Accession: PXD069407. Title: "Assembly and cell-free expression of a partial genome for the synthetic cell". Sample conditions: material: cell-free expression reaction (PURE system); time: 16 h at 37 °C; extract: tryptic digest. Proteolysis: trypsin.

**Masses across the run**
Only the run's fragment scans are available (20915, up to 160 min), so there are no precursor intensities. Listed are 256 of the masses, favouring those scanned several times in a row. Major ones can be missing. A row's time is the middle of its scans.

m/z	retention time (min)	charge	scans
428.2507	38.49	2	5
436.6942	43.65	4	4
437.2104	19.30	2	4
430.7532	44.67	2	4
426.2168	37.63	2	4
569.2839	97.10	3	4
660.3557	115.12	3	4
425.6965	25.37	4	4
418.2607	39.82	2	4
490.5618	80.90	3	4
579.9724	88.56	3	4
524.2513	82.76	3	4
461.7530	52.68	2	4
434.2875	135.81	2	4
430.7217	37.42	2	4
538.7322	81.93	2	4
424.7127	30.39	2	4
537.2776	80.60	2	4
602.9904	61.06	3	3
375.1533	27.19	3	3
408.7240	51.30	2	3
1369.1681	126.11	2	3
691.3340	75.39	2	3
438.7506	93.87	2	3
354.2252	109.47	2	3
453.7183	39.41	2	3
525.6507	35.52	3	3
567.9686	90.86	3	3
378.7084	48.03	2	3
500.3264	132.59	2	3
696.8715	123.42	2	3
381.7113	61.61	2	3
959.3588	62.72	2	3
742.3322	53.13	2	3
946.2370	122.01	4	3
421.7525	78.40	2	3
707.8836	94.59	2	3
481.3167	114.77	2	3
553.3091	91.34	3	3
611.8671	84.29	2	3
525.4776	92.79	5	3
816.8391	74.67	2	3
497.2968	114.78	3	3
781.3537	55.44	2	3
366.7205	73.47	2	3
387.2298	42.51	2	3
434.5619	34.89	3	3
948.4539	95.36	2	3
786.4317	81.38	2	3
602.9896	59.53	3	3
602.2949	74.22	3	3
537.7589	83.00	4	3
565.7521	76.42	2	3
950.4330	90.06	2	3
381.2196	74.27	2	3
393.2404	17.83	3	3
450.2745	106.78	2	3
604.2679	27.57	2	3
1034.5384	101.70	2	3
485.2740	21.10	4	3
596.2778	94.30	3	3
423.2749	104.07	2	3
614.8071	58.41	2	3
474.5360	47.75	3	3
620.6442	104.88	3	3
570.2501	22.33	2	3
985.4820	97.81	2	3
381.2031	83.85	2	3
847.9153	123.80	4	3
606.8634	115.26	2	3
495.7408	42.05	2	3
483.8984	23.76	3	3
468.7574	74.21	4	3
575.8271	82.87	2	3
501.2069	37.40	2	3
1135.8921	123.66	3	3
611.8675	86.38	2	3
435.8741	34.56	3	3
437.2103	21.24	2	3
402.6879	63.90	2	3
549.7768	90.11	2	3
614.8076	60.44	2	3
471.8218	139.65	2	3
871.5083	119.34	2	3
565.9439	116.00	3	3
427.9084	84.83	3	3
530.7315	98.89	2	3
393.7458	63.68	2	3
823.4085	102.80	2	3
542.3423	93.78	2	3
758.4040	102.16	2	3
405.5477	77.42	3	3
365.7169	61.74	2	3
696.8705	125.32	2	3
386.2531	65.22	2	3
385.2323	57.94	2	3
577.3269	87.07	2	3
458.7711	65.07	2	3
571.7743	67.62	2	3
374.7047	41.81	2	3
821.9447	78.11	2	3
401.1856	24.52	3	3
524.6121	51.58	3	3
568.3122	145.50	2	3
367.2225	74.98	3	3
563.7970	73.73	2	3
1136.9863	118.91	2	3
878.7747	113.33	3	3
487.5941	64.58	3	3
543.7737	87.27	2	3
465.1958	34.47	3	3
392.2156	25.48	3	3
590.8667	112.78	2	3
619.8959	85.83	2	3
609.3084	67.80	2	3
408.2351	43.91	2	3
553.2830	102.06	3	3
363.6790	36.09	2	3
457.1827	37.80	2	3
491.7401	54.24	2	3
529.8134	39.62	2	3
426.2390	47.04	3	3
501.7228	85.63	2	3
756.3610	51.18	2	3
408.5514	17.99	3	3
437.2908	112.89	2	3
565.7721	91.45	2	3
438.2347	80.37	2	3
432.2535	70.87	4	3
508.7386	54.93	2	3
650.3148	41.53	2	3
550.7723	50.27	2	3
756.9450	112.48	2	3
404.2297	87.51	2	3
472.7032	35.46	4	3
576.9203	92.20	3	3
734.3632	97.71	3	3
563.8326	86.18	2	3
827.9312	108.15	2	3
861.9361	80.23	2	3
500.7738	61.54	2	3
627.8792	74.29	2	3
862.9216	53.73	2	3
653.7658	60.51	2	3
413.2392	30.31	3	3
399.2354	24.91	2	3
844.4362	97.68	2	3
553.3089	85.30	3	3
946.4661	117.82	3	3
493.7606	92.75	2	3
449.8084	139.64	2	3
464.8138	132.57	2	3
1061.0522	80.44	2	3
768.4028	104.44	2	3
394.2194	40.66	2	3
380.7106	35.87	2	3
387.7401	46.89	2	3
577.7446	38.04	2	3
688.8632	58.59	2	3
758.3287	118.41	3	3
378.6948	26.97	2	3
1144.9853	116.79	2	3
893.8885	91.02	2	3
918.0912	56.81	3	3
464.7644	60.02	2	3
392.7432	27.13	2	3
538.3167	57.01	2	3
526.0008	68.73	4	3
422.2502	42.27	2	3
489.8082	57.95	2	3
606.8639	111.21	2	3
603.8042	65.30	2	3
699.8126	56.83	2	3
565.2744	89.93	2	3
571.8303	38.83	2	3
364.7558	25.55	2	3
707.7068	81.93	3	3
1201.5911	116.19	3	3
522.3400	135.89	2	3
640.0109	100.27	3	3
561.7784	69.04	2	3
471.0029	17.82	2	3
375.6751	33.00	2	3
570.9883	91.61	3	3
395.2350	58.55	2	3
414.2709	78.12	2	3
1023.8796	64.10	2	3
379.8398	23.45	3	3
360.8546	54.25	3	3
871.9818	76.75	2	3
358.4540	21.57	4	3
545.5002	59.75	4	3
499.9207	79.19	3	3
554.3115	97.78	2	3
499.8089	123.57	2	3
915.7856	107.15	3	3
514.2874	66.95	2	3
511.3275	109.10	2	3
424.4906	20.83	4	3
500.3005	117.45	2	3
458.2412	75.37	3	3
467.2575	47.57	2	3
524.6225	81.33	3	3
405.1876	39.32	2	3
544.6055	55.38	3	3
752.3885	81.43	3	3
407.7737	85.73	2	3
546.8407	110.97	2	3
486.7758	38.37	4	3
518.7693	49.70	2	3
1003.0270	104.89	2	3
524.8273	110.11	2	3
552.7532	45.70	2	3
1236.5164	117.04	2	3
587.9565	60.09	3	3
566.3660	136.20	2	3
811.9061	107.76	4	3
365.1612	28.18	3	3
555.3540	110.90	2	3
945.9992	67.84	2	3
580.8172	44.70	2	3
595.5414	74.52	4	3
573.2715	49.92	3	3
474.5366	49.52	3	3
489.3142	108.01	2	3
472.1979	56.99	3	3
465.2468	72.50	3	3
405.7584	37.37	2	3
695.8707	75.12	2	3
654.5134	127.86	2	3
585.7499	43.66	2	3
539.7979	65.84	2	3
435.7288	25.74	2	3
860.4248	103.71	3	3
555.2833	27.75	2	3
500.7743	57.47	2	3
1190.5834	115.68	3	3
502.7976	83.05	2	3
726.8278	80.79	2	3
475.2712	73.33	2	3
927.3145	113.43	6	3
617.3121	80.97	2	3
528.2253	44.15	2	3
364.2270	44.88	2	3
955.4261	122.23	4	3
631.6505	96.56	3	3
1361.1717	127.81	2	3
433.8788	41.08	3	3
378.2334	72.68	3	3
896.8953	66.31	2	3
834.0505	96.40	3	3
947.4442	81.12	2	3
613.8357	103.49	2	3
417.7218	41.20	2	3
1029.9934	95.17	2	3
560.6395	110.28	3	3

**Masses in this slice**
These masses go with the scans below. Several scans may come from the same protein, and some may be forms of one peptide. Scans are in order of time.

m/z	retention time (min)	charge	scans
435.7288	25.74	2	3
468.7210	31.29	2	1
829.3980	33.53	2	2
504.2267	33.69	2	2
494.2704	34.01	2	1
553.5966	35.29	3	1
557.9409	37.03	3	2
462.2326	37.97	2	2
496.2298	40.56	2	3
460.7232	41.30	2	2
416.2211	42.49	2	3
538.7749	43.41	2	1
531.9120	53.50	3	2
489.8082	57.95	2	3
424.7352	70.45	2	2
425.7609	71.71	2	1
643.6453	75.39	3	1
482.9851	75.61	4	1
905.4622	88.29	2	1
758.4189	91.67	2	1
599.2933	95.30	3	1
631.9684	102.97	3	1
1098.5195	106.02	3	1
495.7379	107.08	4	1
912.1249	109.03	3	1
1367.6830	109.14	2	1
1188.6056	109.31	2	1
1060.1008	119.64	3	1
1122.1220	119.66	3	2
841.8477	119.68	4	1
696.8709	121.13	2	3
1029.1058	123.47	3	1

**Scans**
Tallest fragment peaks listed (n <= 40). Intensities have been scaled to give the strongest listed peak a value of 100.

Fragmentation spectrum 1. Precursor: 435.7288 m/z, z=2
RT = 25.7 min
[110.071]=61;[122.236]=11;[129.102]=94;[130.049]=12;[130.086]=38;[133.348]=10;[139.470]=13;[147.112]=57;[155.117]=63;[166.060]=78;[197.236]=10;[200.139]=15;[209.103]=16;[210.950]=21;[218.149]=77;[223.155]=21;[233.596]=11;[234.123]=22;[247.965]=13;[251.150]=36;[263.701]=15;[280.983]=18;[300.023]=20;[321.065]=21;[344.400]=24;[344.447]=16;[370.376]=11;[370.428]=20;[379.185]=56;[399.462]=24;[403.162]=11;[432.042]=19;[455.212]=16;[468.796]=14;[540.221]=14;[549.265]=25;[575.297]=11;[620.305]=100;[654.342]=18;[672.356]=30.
Peak annotations: imm. H = 110.071 | y1-18 = 129.102 | y1-17 = 130.086 | y1 = 147.112 | y2-18 = 200.139 | int. HA = 209.103 | y2 = 218.149 | a2 = 223.155 | b2 = 251.150 | y7^2+ = 379.185 | int. AAEM = 403.162 | y5 = 549.265 | y6 = 620.305
Matches: {"IHAAEMAK": 0.99}

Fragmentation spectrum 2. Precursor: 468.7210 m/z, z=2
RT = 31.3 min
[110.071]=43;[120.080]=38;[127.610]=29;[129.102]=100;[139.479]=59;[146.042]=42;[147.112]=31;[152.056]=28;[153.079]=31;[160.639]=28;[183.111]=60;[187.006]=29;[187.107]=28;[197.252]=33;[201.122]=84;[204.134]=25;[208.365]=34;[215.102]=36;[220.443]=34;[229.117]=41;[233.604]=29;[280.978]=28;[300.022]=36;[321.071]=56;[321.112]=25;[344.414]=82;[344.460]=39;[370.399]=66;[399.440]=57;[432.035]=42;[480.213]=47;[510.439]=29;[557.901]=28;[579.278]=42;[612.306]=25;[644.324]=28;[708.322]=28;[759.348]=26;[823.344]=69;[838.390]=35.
Peak annotations: y1-18 = 129.102 | y1 = 147.112 | y2-17 = 187.107 | a2 = 201.122 | y2 = 204.134 | b2 = 229.117 | y4 = 480.213 | y5 = 579.278 | y6-64 = 644.324 | y6 = 708.322 | y7-64 = 759.348 | y7 = 823.344
Matches: {"LDEVM[+15.9949]EGK": 0.99}

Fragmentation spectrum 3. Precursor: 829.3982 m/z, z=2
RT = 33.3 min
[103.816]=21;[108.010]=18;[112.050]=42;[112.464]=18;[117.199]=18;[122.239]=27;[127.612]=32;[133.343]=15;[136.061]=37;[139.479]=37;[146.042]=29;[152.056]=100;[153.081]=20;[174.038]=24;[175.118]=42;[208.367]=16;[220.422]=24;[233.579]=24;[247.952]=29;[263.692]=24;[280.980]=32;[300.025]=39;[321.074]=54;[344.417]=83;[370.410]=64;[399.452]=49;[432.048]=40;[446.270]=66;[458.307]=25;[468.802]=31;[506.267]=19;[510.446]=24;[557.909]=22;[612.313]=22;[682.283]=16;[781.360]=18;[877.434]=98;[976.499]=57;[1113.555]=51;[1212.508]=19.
Peak annotations: y1 = 175.118 | y4 = 446.270 | y11-18^2+ = 612.313 | b8 = 682.283 | b9 = 781.360 | y8 = 877.434 | y9 = 976.499 | y10 = 1113.555 | b13 = 1212.508
Matches: {"SSGAGGQHVNTTDSAIR": 0.90}

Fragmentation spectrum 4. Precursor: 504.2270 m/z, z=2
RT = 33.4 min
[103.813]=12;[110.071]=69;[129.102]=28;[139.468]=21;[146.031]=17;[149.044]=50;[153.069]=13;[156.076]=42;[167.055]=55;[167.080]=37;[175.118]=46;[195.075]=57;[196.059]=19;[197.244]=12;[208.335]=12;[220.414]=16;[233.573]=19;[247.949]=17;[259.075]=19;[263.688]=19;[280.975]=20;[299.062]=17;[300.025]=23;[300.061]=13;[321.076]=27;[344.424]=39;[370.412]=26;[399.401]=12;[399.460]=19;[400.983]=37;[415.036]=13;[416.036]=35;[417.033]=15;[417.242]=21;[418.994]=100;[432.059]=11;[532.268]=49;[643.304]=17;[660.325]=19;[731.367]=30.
Peak annotations: y1 = 175.118 | b2-18 = 259.075 | y3 = 417.242 | y4 = 532.268 | y5-17 = 643.304 | y5 = 660.325 | y6 = 731.367
Matches: {"EM[+15.9949]AQDELR": 0.99}

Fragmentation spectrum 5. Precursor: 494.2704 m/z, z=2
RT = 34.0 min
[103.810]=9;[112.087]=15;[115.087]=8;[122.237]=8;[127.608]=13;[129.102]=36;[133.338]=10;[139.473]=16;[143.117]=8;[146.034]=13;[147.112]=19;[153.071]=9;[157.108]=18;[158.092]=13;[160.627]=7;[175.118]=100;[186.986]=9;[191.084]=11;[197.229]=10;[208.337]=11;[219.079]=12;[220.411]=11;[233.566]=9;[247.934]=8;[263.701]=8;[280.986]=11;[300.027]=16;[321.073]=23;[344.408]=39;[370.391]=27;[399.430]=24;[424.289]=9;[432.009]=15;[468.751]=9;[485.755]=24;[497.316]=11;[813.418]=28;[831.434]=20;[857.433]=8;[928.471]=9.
Peak annotations: imm. R-17 = 112.087 | y1-18 = 157.108 | y1-17 = 158.092 | y1 = 175.118 | parent-17^2+ = 485.755 | b4 = 497.316 | b8 = 813.418 | y8 = 831.434
Matches: {"RNLLGSGDR": 0.90}

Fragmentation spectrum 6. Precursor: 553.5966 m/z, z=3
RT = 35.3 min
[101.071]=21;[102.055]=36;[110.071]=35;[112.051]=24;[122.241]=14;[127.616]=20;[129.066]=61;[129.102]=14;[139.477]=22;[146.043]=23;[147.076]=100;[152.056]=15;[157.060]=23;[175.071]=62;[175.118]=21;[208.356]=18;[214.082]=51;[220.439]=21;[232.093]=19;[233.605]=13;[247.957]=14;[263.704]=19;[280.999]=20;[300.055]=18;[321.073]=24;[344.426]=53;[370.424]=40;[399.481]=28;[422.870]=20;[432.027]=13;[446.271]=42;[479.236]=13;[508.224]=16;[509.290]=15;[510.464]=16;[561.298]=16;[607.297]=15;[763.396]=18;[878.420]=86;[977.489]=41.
Relative to scan 3, this peptide measures about 0.99 Da heavier. Recurring here: scan 3's y1 and y4. Moved by the same mass: scan 3's y8 to 878.420, y9 to 977.489.
Peak annotations: imm. Q = 101.071 | imm. H = 110.071 | int. GA = 129.066 | a2 = 147.076 | b2-18 = 157.060 | b2 = 175.071 | y1 = 175.118 | b3-18 = 214.082 | b3 = 232.093 | y4 = 446.271 | y5 = 561.298 | y7 = 763.396 | y8 = 878.420 | y9 = 977.489
Matches: {"SSGAGGQHVN[+0.9840]TTDSAIR": 0.99}

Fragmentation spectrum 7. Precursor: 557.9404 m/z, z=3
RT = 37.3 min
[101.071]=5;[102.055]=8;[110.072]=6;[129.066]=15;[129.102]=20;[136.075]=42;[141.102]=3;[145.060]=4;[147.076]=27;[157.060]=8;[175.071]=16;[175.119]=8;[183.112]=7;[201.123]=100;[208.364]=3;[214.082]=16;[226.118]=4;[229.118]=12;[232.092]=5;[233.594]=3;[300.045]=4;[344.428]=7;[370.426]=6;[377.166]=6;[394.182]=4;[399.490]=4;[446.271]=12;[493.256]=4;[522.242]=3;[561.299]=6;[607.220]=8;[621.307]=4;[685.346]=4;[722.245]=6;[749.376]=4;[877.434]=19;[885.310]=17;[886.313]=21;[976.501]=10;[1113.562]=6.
Peak annotations: no assignments
Matches: no peptide assigned

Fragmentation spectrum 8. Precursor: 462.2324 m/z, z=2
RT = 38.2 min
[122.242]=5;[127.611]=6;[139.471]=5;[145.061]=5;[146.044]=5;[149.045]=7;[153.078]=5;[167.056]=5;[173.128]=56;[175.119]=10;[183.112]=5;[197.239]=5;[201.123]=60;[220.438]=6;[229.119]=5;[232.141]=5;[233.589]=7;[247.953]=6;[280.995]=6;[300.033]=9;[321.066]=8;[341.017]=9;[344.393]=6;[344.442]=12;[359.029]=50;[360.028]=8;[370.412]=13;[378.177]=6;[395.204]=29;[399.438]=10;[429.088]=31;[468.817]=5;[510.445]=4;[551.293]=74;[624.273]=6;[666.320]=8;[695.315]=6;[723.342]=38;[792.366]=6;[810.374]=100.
Peak annotations: int. SG = 145.061 | a2 = 173.128 | y1 = 175.119 | b2-18 = 183.112 | b2 = 201.123 | y2 = 232.141 | y3-17 = 378.177 | y3 = 395.204 | y5 = 551.293 | y6 = 666.320 | y7 = 723.342 | y8-18 = 792.366 | y8 = 810.374
Matches: {"ISGDGVYGR": 0.99}

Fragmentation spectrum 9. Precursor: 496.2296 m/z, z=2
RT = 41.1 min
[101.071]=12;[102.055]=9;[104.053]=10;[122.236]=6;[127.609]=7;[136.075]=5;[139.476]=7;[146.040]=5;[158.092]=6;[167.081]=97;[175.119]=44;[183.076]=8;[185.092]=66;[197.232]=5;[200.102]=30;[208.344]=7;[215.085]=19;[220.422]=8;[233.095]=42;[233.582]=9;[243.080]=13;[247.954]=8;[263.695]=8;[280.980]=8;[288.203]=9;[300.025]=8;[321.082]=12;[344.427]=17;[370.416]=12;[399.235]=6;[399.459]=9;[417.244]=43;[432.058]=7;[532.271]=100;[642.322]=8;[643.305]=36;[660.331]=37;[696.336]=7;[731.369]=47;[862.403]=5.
Relative to scan 4, this peptide measures about 15.99 Da lighter. Shared peaks include scan 4's y1, y3, y4, y5 and y6.
Peak annotations: imm. Q = 101.071 | a1 = 102.055 | imm. M = 104.053 | y1-17 = 158.092 | y1 = 175.119 | int. AQ = 200.102 | a2 = 233.095 | b2-18 = 243.080 | y2 = 288.203 | y3-18 = 399.235 | y3 = 417.244 | y4 = 532.271 | y5-18 = 642.322 | y5-17 = 643.305 | y5 = 660.331 | y6 = 731.369 | y7 = 862.403
Matches: {"EMAQDELR": 0.99}

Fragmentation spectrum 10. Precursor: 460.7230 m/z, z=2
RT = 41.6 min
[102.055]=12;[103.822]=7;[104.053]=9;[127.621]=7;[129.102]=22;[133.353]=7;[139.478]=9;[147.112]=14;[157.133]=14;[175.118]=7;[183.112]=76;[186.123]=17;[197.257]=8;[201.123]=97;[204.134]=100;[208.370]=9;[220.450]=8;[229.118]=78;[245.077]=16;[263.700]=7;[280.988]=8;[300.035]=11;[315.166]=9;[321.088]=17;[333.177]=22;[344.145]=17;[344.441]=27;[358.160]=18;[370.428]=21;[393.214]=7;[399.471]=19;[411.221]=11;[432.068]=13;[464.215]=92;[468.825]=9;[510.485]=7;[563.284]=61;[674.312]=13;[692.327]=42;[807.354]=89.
Compared with scan 2, the neutral mass is about 16.00 Da lighter. Shared peaks include scan 2's b2, y1 and y2. Shifted by that mass: that scan's y4 to 464.215, y5 to 563.284, y6 to 692.327, y7 to 807.354.
Peak annotations: imm. E = 102.055 | imm. M = 104.053 | y1-18 = 129.102 | y1 = 147.112 | y2-18 = 186.123 | a2 = 201.123 | y2 = 204.134 | b2 = 229.118 | int. DE = 245.077 | y3-18 = 315.166 | y3 = 333.177 | int. DEV = 344.145 | b3 = 358.160 | y4 = 464.215 | y5 = 563.284 | y6-18 = 674.312 | y6 = 692.327 | y7 = 807.354
Matches: {"LDEVMEGK": 0.99}

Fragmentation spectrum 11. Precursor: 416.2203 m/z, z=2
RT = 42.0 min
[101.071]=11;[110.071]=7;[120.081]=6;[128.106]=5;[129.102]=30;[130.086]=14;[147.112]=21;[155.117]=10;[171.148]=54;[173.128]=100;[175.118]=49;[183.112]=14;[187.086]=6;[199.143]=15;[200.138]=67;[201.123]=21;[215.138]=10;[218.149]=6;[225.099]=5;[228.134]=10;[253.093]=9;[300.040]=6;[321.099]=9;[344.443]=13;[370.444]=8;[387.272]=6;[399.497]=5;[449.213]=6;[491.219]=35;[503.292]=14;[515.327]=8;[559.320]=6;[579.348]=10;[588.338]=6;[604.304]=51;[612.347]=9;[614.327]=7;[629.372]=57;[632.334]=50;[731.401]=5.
Peak annotations: y1 = 175.118 | a2 = 200.138 | b2 = 228.134 | y5 = 491.219 | y6 = 604.304
Matches: {"NLLGSGDR": 0.90}

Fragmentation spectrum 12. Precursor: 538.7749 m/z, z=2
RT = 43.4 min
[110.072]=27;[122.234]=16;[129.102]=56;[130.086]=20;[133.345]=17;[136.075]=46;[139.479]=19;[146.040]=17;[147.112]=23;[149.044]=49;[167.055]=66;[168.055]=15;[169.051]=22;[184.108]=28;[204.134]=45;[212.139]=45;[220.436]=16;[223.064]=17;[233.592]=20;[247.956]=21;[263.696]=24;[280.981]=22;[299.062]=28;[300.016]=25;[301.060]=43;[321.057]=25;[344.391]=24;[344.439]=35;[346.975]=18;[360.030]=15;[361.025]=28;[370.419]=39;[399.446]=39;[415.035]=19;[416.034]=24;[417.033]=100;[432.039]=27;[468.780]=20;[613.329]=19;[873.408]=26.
Peak annotations: y1-18 = 129.102 | y1-17 = 130.086 | y1 = 147.112 | y2 = 204.134 | b5 = 613.329 | b7 = 873.408
Matches: {"RLDEVMEGK": 0.65, "other": 0.35}

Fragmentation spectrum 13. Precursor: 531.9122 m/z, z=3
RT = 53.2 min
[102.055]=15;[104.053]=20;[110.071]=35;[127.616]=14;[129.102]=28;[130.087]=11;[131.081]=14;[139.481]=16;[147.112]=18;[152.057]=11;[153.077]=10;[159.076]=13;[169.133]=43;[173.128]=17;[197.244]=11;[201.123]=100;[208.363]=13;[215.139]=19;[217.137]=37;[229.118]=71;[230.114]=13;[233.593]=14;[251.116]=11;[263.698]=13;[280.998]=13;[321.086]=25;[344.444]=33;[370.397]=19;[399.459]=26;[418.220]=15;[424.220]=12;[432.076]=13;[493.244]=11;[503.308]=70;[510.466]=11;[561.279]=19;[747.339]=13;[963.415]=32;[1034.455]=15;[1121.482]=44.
Peak annotations: imm. E = 102.055 | imm. M = 104.053 | imm. H = 110.071 | y1-18 = 129.102 | y1-17 = 130.087 | int. SA-28 = 131.081 | y1 = 147.112 | int. SA = 159.076 | a2 = 201.123 | b2 = 229.118 | y4 = 424.220 | y5 = 561.279 | y7 = 747.339 | y9 = 963.415 | y10 = 1034.455 | y11 = 1121.482
Matches: {"VEIMSASEGEHGGYK": 0.99}

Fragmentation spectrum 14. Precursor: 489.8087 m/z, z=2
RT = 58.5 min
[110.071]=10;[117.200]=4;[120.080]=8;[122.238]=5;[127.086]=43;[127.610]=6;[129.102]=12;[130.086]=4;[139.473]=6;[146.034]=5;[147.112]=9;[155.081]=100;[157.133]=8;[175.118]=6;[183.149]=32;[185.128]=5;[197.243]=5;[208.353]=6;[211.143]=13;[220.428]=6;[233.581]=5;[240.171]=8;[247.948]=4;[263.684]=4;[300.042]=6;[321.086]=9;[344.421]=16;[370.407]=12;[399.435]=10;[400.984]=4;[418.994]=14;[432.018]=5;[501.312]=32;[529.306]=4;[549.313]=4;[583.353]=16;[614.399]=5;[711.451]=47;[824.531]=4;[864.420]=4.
Peak annotations: a2 = 127.086 | y1-18 = 129.102 | y1-17 = 130.086 | y1 = 147.112 | b2 = 155.081 | int. PI-28 = 183.149 | int. PI = 211.143 | a3 = 240.171 | y4 = 501.312 | y5 = 614.399 | y6 = 711.451 | y7 = 824.531
Matches: {"GPIPLPTRK": 0.99}

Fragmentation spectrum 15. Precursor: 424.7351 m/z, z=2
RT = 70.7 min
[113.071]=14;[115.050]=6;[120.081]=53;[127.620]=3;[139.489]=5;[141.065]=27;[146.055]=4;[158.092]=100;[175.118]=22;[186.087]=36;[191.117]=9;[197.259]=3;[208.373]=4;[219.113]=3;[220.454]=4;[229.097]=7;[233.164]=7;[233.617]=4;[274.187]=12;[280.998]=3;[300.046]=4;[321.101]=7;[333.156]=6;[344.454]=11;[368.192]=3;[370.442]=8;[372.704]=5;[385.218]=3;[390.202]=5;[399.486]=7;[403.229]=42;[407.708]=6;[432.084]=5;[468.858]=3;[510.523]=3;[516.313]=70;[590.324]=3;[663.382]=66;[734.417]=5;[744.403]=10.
Peak annotations: imm. F = 120.081 | a2 = 158.092 | y1 = 175.118 | b2 = 186.087 | int. AF-28 = 191.117 | int. AF = 219.113 | y2 = 274.187 | b3 = 333.156 | y3-18 = 385.218 | int. FLE = 390.202 | y3 = 403.229 | y4 = 516.313 | y5 = 663.382 | y6 = 734.417
Matches: {"NAFLEVR": 0.99}

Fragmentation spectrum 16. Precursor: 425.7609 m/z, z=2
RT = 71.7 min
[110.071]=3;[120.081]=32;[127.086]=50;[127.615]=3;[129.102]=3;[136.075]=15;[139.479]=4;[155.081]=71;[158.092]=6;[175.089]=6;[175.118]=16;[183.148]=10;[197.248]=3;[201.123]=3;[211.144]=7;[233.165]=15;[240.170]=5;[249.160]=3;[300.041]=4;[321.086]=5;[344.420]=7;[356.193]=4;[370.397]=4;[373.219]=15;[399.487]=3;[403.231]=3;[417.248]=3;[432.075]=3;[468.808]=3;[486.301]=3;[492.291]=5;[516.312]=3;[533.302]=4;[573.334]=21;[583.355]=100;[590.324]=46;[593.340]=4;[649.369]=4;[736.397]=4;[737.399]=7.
Against scan 14, the neutral mass is about 128.10 Da lighter. Shared peaks include that scan's b2. Shifted by that mass: scan 14's y4 to 373.219 (y3 here), y5 to 486.301 (y4 here), y6 to 583.355 (y5 here).
Peak annotations: a2 = 127.086 | b2 = 155.081 | y1-17 = 158.092 | y1 = 175.118 | int. PI-28 = 183.148 | int. PI = 211.144 | a3 = 240.170 | y3-17 = 356.193 | y3 = 373.219 | parent-17^2+ = 417.248 | y4 = 486.301 | y5 = 583.355
Matches: {"GPIPLPTR": 0.99}

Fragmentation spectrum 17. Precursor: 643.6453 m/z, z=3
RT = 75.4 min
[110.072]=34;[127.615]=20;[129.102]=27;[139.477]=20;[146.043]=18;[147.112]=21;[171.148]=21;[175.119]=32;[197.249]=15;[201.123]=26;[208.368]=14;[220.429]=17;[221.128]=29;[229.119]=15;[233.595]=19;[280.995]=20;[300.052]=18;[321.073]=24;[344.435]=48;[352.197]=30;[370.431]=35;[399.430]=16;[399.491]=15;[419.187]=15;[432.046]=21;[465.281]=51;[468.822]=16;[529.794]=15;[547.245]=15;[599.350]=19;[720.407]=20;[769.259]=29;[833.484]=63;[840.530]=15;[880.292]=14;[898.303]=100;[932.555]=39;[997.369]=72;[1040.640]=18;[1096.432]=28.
Peak annotations: imm. H = 110.072 | y1 = 175.119 | int. VE-28 = 201.123 | int. VE = 229.119 | b3 = 352.197 | y3 = 419.187 | b4 = 465.281 | y4 = 547.245 | b7 = 720.407 | y5 = 769.259 | b8 = 833.484 | y6-18 = 880.292 | y6 = 898.303 | b9 = 932.555 | y7 = 997.369 | y8 = 1096.432
Matches: {"ITHLPTGIVVEC[+119.0041]QDER": 0.90}

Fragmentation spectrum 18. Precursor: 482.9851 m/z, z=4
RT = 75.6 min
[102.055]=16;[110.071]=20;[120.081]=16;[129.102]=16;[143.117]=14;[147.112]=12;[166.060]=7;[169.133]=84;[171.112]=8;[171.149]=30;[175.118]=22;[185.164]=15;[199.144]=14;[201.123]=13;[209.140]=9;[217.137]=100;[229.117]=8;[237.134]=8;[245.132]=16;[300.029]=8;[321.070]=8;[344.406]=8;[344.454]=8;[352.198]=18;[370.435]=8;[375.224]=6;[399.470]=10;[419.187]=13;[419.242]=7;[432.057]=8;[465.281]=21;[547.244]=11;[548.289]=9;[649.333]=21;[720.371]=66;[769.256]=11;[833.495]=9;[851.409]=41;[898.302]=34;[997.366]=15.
Same neutral mass as scan 17, in a different charge state and at about the same time. The peaks in common include scan 17's b4, b8, y1, y3, y4, y5, y6 and y7.
Peak annotations: imm. E = 102.055 | imm. H = 110.071 | y1 = 175.118 | b3 = 352.198 | y3 = 419.187 | b4 = 465.281 | y4 = 547.244 | y5 = 769.256 | b8 = 833.495 | y6 = 898.302 | y7 = 997.366
Matches: {"ITHLPTGIVVEC[+119.0041]QDER": 0.90}

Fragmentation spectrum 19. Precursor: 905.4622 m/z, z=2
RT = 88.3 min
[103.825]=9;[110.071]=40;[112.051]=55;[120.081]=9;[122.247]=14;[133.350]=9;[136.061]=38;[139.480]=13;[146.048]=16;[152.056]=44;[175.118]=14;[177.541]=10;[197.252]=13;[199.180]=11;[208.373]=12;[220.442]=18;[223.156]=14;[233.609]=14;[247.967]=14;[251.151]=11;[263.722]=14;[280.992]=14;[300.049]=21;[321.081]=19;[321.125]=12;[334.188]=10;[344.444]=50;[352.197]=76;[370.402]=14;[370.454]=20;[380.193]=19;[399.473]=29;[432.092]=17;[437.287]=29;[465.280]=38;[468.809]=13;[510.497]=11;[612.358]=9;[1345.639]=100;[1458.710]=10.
Against scan 18, this peptide measures about 119.00 Da lighter. Shared peaks include scan 18's b3, b4 and y1.
Peak annotations: imm. H = 110.071 | y1 = 175.118 | b3-18 = 334.188 | b3 = 352.197 | a4 = 437.287 | b4 = 465.280 | y12 = 1345.639 | y13 = 1458.710
Matches: {"ITHLPTGIVVECQDER": 0.60, "other": 0.40}

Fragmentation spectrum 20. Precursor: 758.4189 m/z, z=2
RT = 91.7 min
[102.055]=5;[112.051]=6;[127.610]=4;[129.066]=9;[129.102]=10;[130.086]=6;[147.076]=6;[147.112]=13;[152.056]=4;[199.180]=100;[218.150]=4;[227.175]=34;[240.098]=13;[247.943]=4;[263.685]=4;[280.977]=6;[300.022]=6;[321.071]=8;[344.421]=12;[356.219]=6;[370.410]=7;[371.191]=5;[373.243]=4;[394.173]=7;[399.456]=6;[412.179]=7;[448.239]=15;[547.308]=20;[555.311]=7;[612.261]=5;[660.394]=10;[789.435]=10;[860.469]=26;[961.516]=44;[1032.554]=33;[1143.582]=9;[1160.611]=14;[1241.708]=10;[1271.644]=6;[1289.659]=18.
Peak annotations: no assignments
Matches: not identified

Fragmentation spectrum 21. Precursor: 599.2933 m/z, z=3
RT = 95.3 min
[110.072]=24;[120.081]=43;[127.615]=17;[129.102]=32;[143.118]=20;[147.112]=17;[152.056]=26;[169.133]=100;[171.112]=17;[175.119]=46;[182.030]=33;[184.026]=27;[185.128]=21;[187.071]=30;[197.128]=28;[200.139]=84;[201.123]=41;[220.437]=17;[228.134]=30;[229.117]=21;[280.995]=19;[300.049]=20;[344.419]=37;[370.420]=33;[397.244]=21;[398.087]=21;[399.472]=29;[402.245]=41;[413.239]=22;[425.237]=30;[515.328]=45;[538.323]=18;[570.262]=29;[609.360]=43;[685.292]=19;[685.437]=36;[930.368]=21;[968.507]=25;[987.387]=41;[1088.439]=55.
Peak annotations: imm. H = 110.072 | a2 = 169.133 | y1 = 175.119 | b2 = 197.128 | a4 = 397.244 | int. DILA = 413.239 | b4 = 425.237 | b5 = 538.323 | y4 = 570.262 | b6 = 609.360 | y5 = 685.292 | y7 = 930.368 | y8 = 987.387 | y9 = 1088.439
Matches: {"PVDILAVTGNMDEEHR": 0.99}

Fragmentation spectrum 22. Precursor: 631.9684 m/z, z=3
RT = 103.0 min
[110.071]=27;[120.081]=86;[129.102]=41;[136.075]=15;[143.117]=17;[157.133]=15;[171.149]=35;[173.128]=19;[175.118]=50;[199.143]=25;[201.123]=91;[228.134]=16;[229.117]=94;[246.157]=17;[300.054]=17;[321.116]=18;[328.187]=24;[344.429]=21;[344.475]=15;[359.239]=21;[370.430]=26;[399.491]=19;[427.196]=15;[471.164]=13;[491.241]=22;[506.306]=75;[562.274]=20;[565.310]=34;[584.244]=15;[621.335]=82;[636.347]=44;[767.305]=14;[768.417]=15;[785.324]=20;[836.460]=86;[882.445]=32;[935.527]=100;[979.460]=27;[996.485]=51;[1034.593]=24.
Peak annotations: imm. H = 110.071 | imm. F = 120.081 | y1 = 175.118 | y2 = 246.157 | y3 = 359.239 | b4 = 471.164 | y4 = 506.306 | b5 = 584.244 | y5 = 621.335 | b7-18 = 767.305 | b7 = 785.324 | y7 = 882.445 | y8-17 = 979.460 | y8 = 996.485
Matches: {"MDHSLNSLNNFDFLAR": 0.99}
Another precursor seems to contribute: DLVVSLAYQVR, charge 2, m/z 631.86; its peaks: b2 = 229.117 | b3 = 328.187 | y4 = 565.310 | y5 = 636.347 | y7 = 836.460 | y8 = 935.527 | y9 = 1034.593

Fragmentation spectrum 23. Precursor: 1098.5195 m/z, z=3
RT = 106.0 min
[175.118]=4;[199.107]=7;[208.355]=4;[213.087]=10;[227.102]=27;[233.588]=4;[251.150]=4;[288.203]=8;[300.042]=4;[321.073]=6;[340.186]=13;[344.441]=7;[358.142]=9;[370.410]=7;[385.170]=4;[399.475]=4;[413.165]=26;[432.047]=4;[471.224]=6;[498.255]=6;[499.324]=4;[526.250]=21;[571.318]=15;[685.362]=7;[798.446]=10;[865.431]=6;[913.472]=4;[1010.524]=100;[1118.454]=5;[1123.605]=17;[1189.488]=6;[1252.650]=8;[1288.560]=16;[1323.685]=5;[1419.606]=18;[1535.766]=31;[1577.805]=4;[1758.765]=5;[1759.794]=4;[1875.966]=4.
Peak annotations: y1 = 175.118 | int. PE-28 = 199.107 | int. PD = 213.087 | int. PE = 227.102 | b2 = 251.150 | y2 = 288.203 | int. PEL = 340.186 | int. MPE = 358.142 | int. PDAE = 413.165 | int. MPEL = 471.224 | int. PDAEL = 526.250 | y5 = 571.318 | y6 = 685.362 | y7 = 798.446 | y8 = 913.472 | y9 = 1010.524 | b8 = 1118.454 | y10 = 1123.605 | b9 = 1189.488 | y11 = 1252.650 | b10 = 1288.560 | y12 = 1323.685 | b11 = 1419.606 | y14 = 1535.766 | b14 = 1758.765
Matches: {"IHTSAC[+305.0682]TVAVMPELPDAELPDINPADLR": 0.80, "other": 0.20}

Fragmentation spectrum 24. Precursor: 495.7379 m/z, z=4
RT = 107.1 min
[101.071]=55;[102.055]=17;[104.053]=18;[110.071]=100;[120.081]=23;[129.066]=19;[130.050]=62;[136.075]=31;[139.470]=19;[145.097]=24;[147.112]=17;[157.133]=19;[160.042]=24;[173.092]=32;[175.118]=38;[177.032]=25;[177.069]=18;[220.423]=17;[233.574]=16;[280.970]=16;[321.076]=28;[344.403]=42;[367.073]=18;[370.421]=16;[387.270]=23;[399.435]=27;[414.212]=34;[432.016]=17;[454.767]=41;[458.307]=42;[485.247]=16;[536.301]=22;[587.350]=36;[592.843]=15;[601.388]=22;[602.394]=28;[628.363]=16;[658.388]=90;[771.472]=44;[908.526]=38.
Peak annotations: no assignments
Matches: none found

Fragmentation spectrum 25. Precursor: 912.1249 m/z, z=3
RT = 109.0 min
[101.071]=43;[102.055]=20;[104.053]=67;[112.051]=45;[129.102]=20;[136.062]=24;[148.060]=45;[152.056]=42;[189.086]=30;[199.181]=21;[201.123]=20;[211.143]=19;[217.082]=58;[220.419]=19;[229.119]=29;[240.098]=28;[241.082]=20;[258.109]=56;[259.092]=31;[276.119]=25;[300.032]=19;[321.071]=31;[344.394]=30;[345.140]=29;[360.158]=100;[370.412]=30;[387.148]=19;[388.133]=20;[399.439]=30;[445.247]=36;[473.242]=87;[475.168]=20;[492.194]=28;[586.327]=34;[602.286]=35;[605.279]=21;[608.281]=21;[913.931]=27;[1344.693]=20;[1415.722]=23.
Peak annotations: imm. Q = 101.071 | imm. E = 102.055 | imm. M = 104.053 | y1 = 148.060 | int. SE-28 = 189.086 | a2 = 201.123 | int. PI = 211.143 | int. SE = 217.082 | b2 = 229.119 | y2-18 = 258.109 | y2-17 = 259.092 | y2 = 276.119 | int. SEQ = 345.140 | b3 = 360.158 | y3-18 = 387.148 | y3-17 = 388.133 | a4 = 445.247 | b4 = 473.242 | y4-17 = 475.168 | y4 = 492.194 | b5 = 586.327 | y5 = 605.279 | b12-17 = 1415.722
Matches: {"LDMLIEPIIQEHQADQLAALSEQE": 0.90}

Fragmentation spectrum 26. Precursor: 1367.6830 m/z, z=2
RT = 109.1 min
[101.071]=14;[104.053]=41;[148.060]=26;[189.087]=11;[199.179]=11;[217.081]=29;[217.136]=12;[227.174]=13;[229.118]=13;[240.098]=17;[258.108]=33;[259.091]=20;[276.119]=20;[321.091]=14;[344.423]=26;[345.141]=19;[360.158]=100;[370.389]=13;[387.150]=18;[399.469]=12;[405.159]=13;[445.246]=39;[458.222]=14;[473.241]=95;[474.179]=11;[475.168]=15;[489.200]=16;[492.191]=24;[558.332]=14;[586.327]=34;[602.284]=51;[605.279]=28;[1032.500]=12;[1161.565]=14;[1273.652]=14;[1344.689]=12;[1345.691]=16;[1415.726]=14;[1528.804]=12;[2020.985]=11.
The same neutral mass as scan 25, at another charge and at about the same time. The peaks in common include scan 25's b2, b3, b4, b5, y1, y2, y4 and y5.
Peak annotations: imm. Q = 101.071 | imm. M = 104.053 | y1 = 148.060 | int. SE-28 = 189.087 | int. LI-28 = 199.179 | int. SE = 217.081 | int. LI = 227.174 | b2 = 229.118 | y2-18 = 258.108 | y2-17 = 259.091 | y2 = 276.119 | int. SEQ = 345.141 | b3 = 360.158 | y3-18 = 387.150 | y3 = 405.159 | a4 = 445.246 | int. LSEQ = 458.222 | b4 = 473.241 | y4-18 = 474.179 | y4-17 = 475.168 | y4 = 492.191 | a5 = 558.332 | b5 = 586.327 | y5 = 605.279 | b12-17 = 1415.726
Matches: {"LDMLIEPIIQEHQADQLAALSEQE": 0.90}

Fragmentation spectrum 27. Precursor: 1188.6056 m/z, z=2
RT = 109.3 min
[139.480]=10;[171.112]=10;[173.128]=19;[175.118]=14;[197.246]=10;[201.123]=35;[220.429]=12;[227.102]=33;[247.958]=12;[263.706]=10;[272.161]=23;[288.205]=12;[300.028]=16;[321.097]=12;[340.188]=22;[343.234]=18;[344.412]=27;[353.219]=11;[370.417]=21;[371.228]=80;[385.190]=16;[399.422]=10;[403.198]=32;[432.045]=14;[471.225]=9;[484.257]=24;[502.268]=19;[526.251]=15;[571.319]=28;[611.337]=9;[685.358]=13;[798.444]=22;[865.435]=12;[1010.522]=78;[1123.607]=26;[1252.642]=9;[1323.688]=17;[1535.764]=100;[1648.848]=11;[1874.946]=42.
Peak annotations: int. VA = 171.112 | a2 = 173.128 | y1 = 175.118 | b2 = 201.123 | int. PE = 227.102 | b3 = 272.161 | y2 = 288.205 | int. PEL = 340.188 | a4 = 343.234 | b4-18 = 353.219 | b4 = 371.228 | int. MPEL = 471.225 | b5-18 = 484.257 | b5 = 502.268 | int. PDAEL = 526.251 | y5 = 571.319 | y6 = 685.358 | y7 = 798.444 | y9 = 1010.522 | y10 = 1123.607 | y11 = 1252.642 | y12 = 1323.688 | y14 = 1535.764 | y15 = 1648.848 | y17 = 1874.946
Matches: {"TVAVMPELPDAELPDINPADLR": 0.99}

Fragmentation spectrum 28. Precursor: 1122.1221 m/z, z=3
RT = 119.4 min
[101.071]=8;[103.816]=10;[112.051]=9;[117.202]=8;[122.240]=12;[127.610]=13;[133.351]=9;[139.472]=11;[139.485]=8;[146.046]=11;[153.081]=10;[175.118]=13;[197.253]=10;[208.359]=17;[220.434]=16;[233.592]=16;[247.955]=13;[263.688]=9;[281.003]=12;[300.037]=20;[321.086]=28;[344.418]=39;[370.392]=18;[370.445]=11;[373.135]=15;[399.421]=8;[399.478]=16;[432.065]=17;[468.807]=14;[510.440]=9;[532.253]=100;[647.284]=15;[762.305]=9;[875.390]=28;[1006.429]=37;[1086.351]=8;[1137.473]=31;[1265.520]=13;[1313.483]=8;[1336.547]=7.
Peak annotations: imm. Q = 101.071 | y1 = 175.118 | int. QED = 373.135 | y4 = 532.253 | y5 = 647.284 | y6 = 762.305 | y7 = 875.390 | y8 = 1006.429 | b6 = 1086.351 | y9 = 1137.473 | y10 = 1265.520 | b8 = 1313.483 | y11 = 1336.547
Matches: {"C[+305.0682]FTDWQQVQEDIETAQMMLDDPEMR": 0.35, "other": 0.65}

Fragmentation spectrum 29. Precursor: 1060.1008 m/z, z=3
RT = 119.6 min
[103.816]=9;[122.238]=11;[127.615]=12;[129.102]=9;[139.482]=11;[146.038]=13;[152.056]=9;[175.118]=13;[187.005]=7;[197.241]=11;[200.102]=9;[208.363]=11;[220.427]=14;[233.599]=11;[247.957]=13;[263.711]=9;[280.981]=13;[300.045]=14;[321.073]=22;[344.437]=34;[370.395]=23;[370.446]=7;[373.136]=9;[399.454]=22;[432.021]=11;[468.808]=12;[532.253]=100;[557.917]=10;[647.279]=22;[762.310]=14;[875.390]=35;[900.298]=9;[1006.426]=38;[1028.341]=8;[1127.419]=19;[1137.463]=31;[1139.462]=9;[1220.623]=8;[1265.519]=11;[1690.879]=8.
Peak annotations: y1 = 175.118 | int. AQ = 200.102 | y6-17^2+ = 373.136 | y4 = 532.253 | y5 = 647.279 | y6 = 762.310 | y7 = 875.390 | b6 = 900.298 | y8 = 1006.426 | b7 = 1028.341 | b8 = 1127.419 | y9 = 1137.463 | y10 = 1265.519
Matches: {"C[+119.0041]FTDWQQVQEDIETAQMMLDDPEMR": 0.35, "other": 0.65}

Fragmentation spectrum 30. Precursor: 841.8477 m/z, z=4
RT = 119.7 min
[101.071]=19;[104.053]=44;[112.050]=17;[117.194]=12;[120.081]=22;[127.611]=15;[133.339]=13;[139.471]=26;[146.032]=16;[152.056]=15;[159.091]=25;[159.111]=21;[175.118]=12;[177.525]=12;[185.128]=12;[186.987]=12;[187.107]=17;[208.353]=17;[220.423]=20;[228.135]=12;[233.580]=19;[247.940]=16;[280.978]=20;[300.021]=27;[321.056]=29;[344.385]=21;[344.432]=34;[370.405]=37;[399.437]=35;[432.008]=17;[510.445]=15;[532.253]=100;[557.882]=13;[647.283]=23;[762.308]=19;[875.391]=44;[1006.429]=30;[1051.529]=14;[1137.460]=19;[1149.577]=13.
Peak annotations: imm. Q = 101.071 | imm. M = 104.053 | imm. F = 120.081 | imm. W = 159.091 | y1 = 175.118 | y4 = 532.253 | y5 = 647.283 | y6 = 762.308 | y7 = 875.391 | y8 = 1006.429 | y9 = 1137.460
Matches: {"C[+305.0682]FTDWQQVQEDIETAQMMLDDPEMR": 0.35, "other": 0.65}

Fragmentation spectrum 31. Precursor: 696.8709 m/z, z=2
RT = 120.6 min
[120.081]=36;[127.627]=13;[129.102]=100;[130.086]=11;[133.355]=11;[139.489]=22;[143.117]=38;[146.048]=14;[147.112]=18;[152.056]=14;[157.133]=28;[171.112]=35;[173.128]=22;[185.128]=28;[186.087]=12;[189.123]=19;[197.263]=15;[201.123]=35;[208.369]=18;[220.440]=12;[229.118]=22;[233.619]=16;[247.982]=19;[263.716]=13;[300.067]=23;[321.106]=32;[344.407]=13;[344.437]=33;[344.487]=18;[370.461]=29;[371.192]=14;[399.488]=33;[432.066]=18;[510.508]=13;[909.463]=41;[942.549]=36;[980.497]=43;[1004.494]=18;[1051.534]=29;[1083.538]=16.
Peak annotations: y2-18 = 171.112 | y2 = 189.123 | a2 = 201.123 | b2 = 229.118 | int. DLAA = 371.192 | y9 = 909.463 | y10 = 980.497 | b10 = 1004.494 | y11 = 1051.534
Matches: {"LDLAAGVDVQISLG and a sodium ion in place of a proton (+21.982 Da), position not fixed by the fragments": 0.40, "other": 0.60}

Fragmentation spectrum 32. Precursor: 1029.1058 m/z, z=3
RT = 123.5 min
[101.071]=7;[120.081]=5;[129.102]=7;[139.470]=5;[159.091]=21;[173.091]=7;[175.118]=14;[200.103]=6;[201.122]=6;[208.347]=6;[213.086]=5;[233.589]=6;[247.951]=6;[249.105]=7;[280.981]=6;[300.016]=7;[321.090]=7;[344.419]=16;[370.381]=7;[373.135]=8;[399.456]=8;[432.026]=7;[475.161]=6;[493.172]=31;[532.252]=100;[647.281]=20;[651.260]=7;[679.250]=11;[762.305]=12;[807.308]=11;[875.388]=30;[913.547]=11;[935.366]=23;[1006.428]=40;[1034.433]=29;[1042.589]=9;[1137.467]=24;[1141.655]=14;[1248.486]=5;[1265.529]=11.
Peak annotations: imm. Q = 101.071 | imm. F = 120.081 | imm. W = 159.091 | int. TA = 173.091 | y1 = 175.118 | int. AQ = 200.103 | int. DP = 213.086 | a2 = 249.105 | int. QED = 373.135 | b4-18 = 475.161 | b4 = 493.172 | y4 = 532.252 | y5 = 647.281 | a5 = 651.260 | b5 = 679.250 | y6 = 762.305 | b6 = 807.308 | y7 = 875.388 | b7 = 935.366 | y8 = 1006.428 | b8 = 1034.433 | y9 = 1137.467 | y10 = 1265.529
Matches: {"[+26.0157]-CFTDWQQVQEDIETAQMMLDDPEMR": 0.80, "other": 0.20}

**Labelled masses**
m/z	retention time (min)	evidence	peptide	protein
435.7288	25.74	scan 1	IHAAEMAK	prfA
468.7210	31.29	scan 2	LDEVM[+15.9949]EGK	prfA
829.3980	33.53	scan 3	SSGAGGQHVNTTDSAIR	prfA
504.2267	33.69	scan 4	EM[+15.9949]AQDELR	prfA
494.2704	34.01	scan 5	RNLLGSGDR	prfA
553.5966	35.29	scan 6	SSGAGGQHVN[+0.9840]TTDSAIR	prfA
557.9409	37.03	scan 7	unassigned	-
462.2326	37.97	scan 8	ISGDGVYGR	prfA
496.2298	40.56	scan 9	EMAQDELR	prfA
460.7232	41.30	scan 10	LDEVMEGK	prfA
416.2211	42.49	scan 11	NLLGSGDR	prfA
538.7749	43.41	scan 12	RLDEVMEGK (uncertain)	prfA, if the peptide is right
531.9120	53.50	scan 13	VEIMSASEGEHGGYK	prfA
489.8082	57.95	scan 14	GPIPLPTRK	rpsJ
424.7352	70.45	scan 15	NAFLEVR	prfA
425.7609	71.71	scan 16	GPIPLPTR	rpsJ
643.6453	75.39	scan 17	ITHLPTGIVVEC[+119.0041]QDER	prfA
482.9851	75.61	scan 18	ITHLPTGIVVEC[+119.0041]QDER	prfA
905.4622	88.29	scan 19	ITHLPTGIVVECQDER (uncertain)	prfA, if the peptide is right
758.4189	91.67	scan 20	unassigned	-
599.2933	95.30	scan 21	PVDILAVTGNMDEEHR	glgS
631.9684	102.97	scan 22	MDHSLNSLNNFDFLAR	glgS
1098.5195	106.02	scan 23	IHTSAC[+305.0682]TVAVMPELPDAELPDINPADLR (uncertain)	prfA, if the peptide is right
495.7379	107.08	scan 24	unassigned	-
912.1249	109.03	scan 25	LDMLIEPIIQEHQADQLAALSEQE	prfA
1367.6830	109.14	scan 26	LDMLIEPIIQEHQADQLAALSEQE	prfA
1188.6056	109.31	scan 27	TVAVMPELPDAELPDINPADLR	prfA
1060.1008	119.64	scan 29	C[+119.0041]FTDWQQVQEDIETAQMMLDDPEMR (only a guess)	prfA, if the peptide is right
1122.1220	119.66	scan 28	C[+305.0682]FTDWQQVQEDIETAQMMLDDPEMR (only a guess)	prfA, if the peptide is right
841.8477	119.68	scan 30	C[+305.0682]FTDWQQVQEDIETAQMMLDDPEMR (only a guess)	prfA, if the peptide is right
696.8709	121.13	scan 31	LDLAAGVDVQISLG plus a sodium ion in place of a proton (+21.982 Da), site not determined (only a guess)	rpsJ, if the peptide is right
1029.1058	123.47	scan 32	[+26.0157]-CFTDWQQVQEDIETAQMMLDDPEMR (uncertain)	prfA, if the peptide is right

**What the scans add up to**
- Scans 1, 2, 3, 4, 5, 6, 8, 9, 10, 11, 13, 15, 17, 18, 25, 26 and 27: 12 peptides of Peptide chain release factor 1 (prfA, P0A7I2, Escherichia coli). These scans cover residues 76-83, 110-116, 146-160, 166-174, 202-223, 229-261, 278-285, 295-303 and 329-360 of its 360 residues. Scans 12, 19, 23, 28, 29, 30 and 32 may belong here too.
- Scans 14 and 16: 2 peptides of Small ribosomal subunit protein uS10 (rpsJ, P0A7R7, Escherichia coli). These scans cover residues 38-46 of its 103 residues. Scan 31 may belong here too.
- Scans 21 and 22: 2 peptides of Surface composition regulator (glgS, P64244, Escherichia coli). These scans cover residues 1-16 and 27-42 of its 66 residues.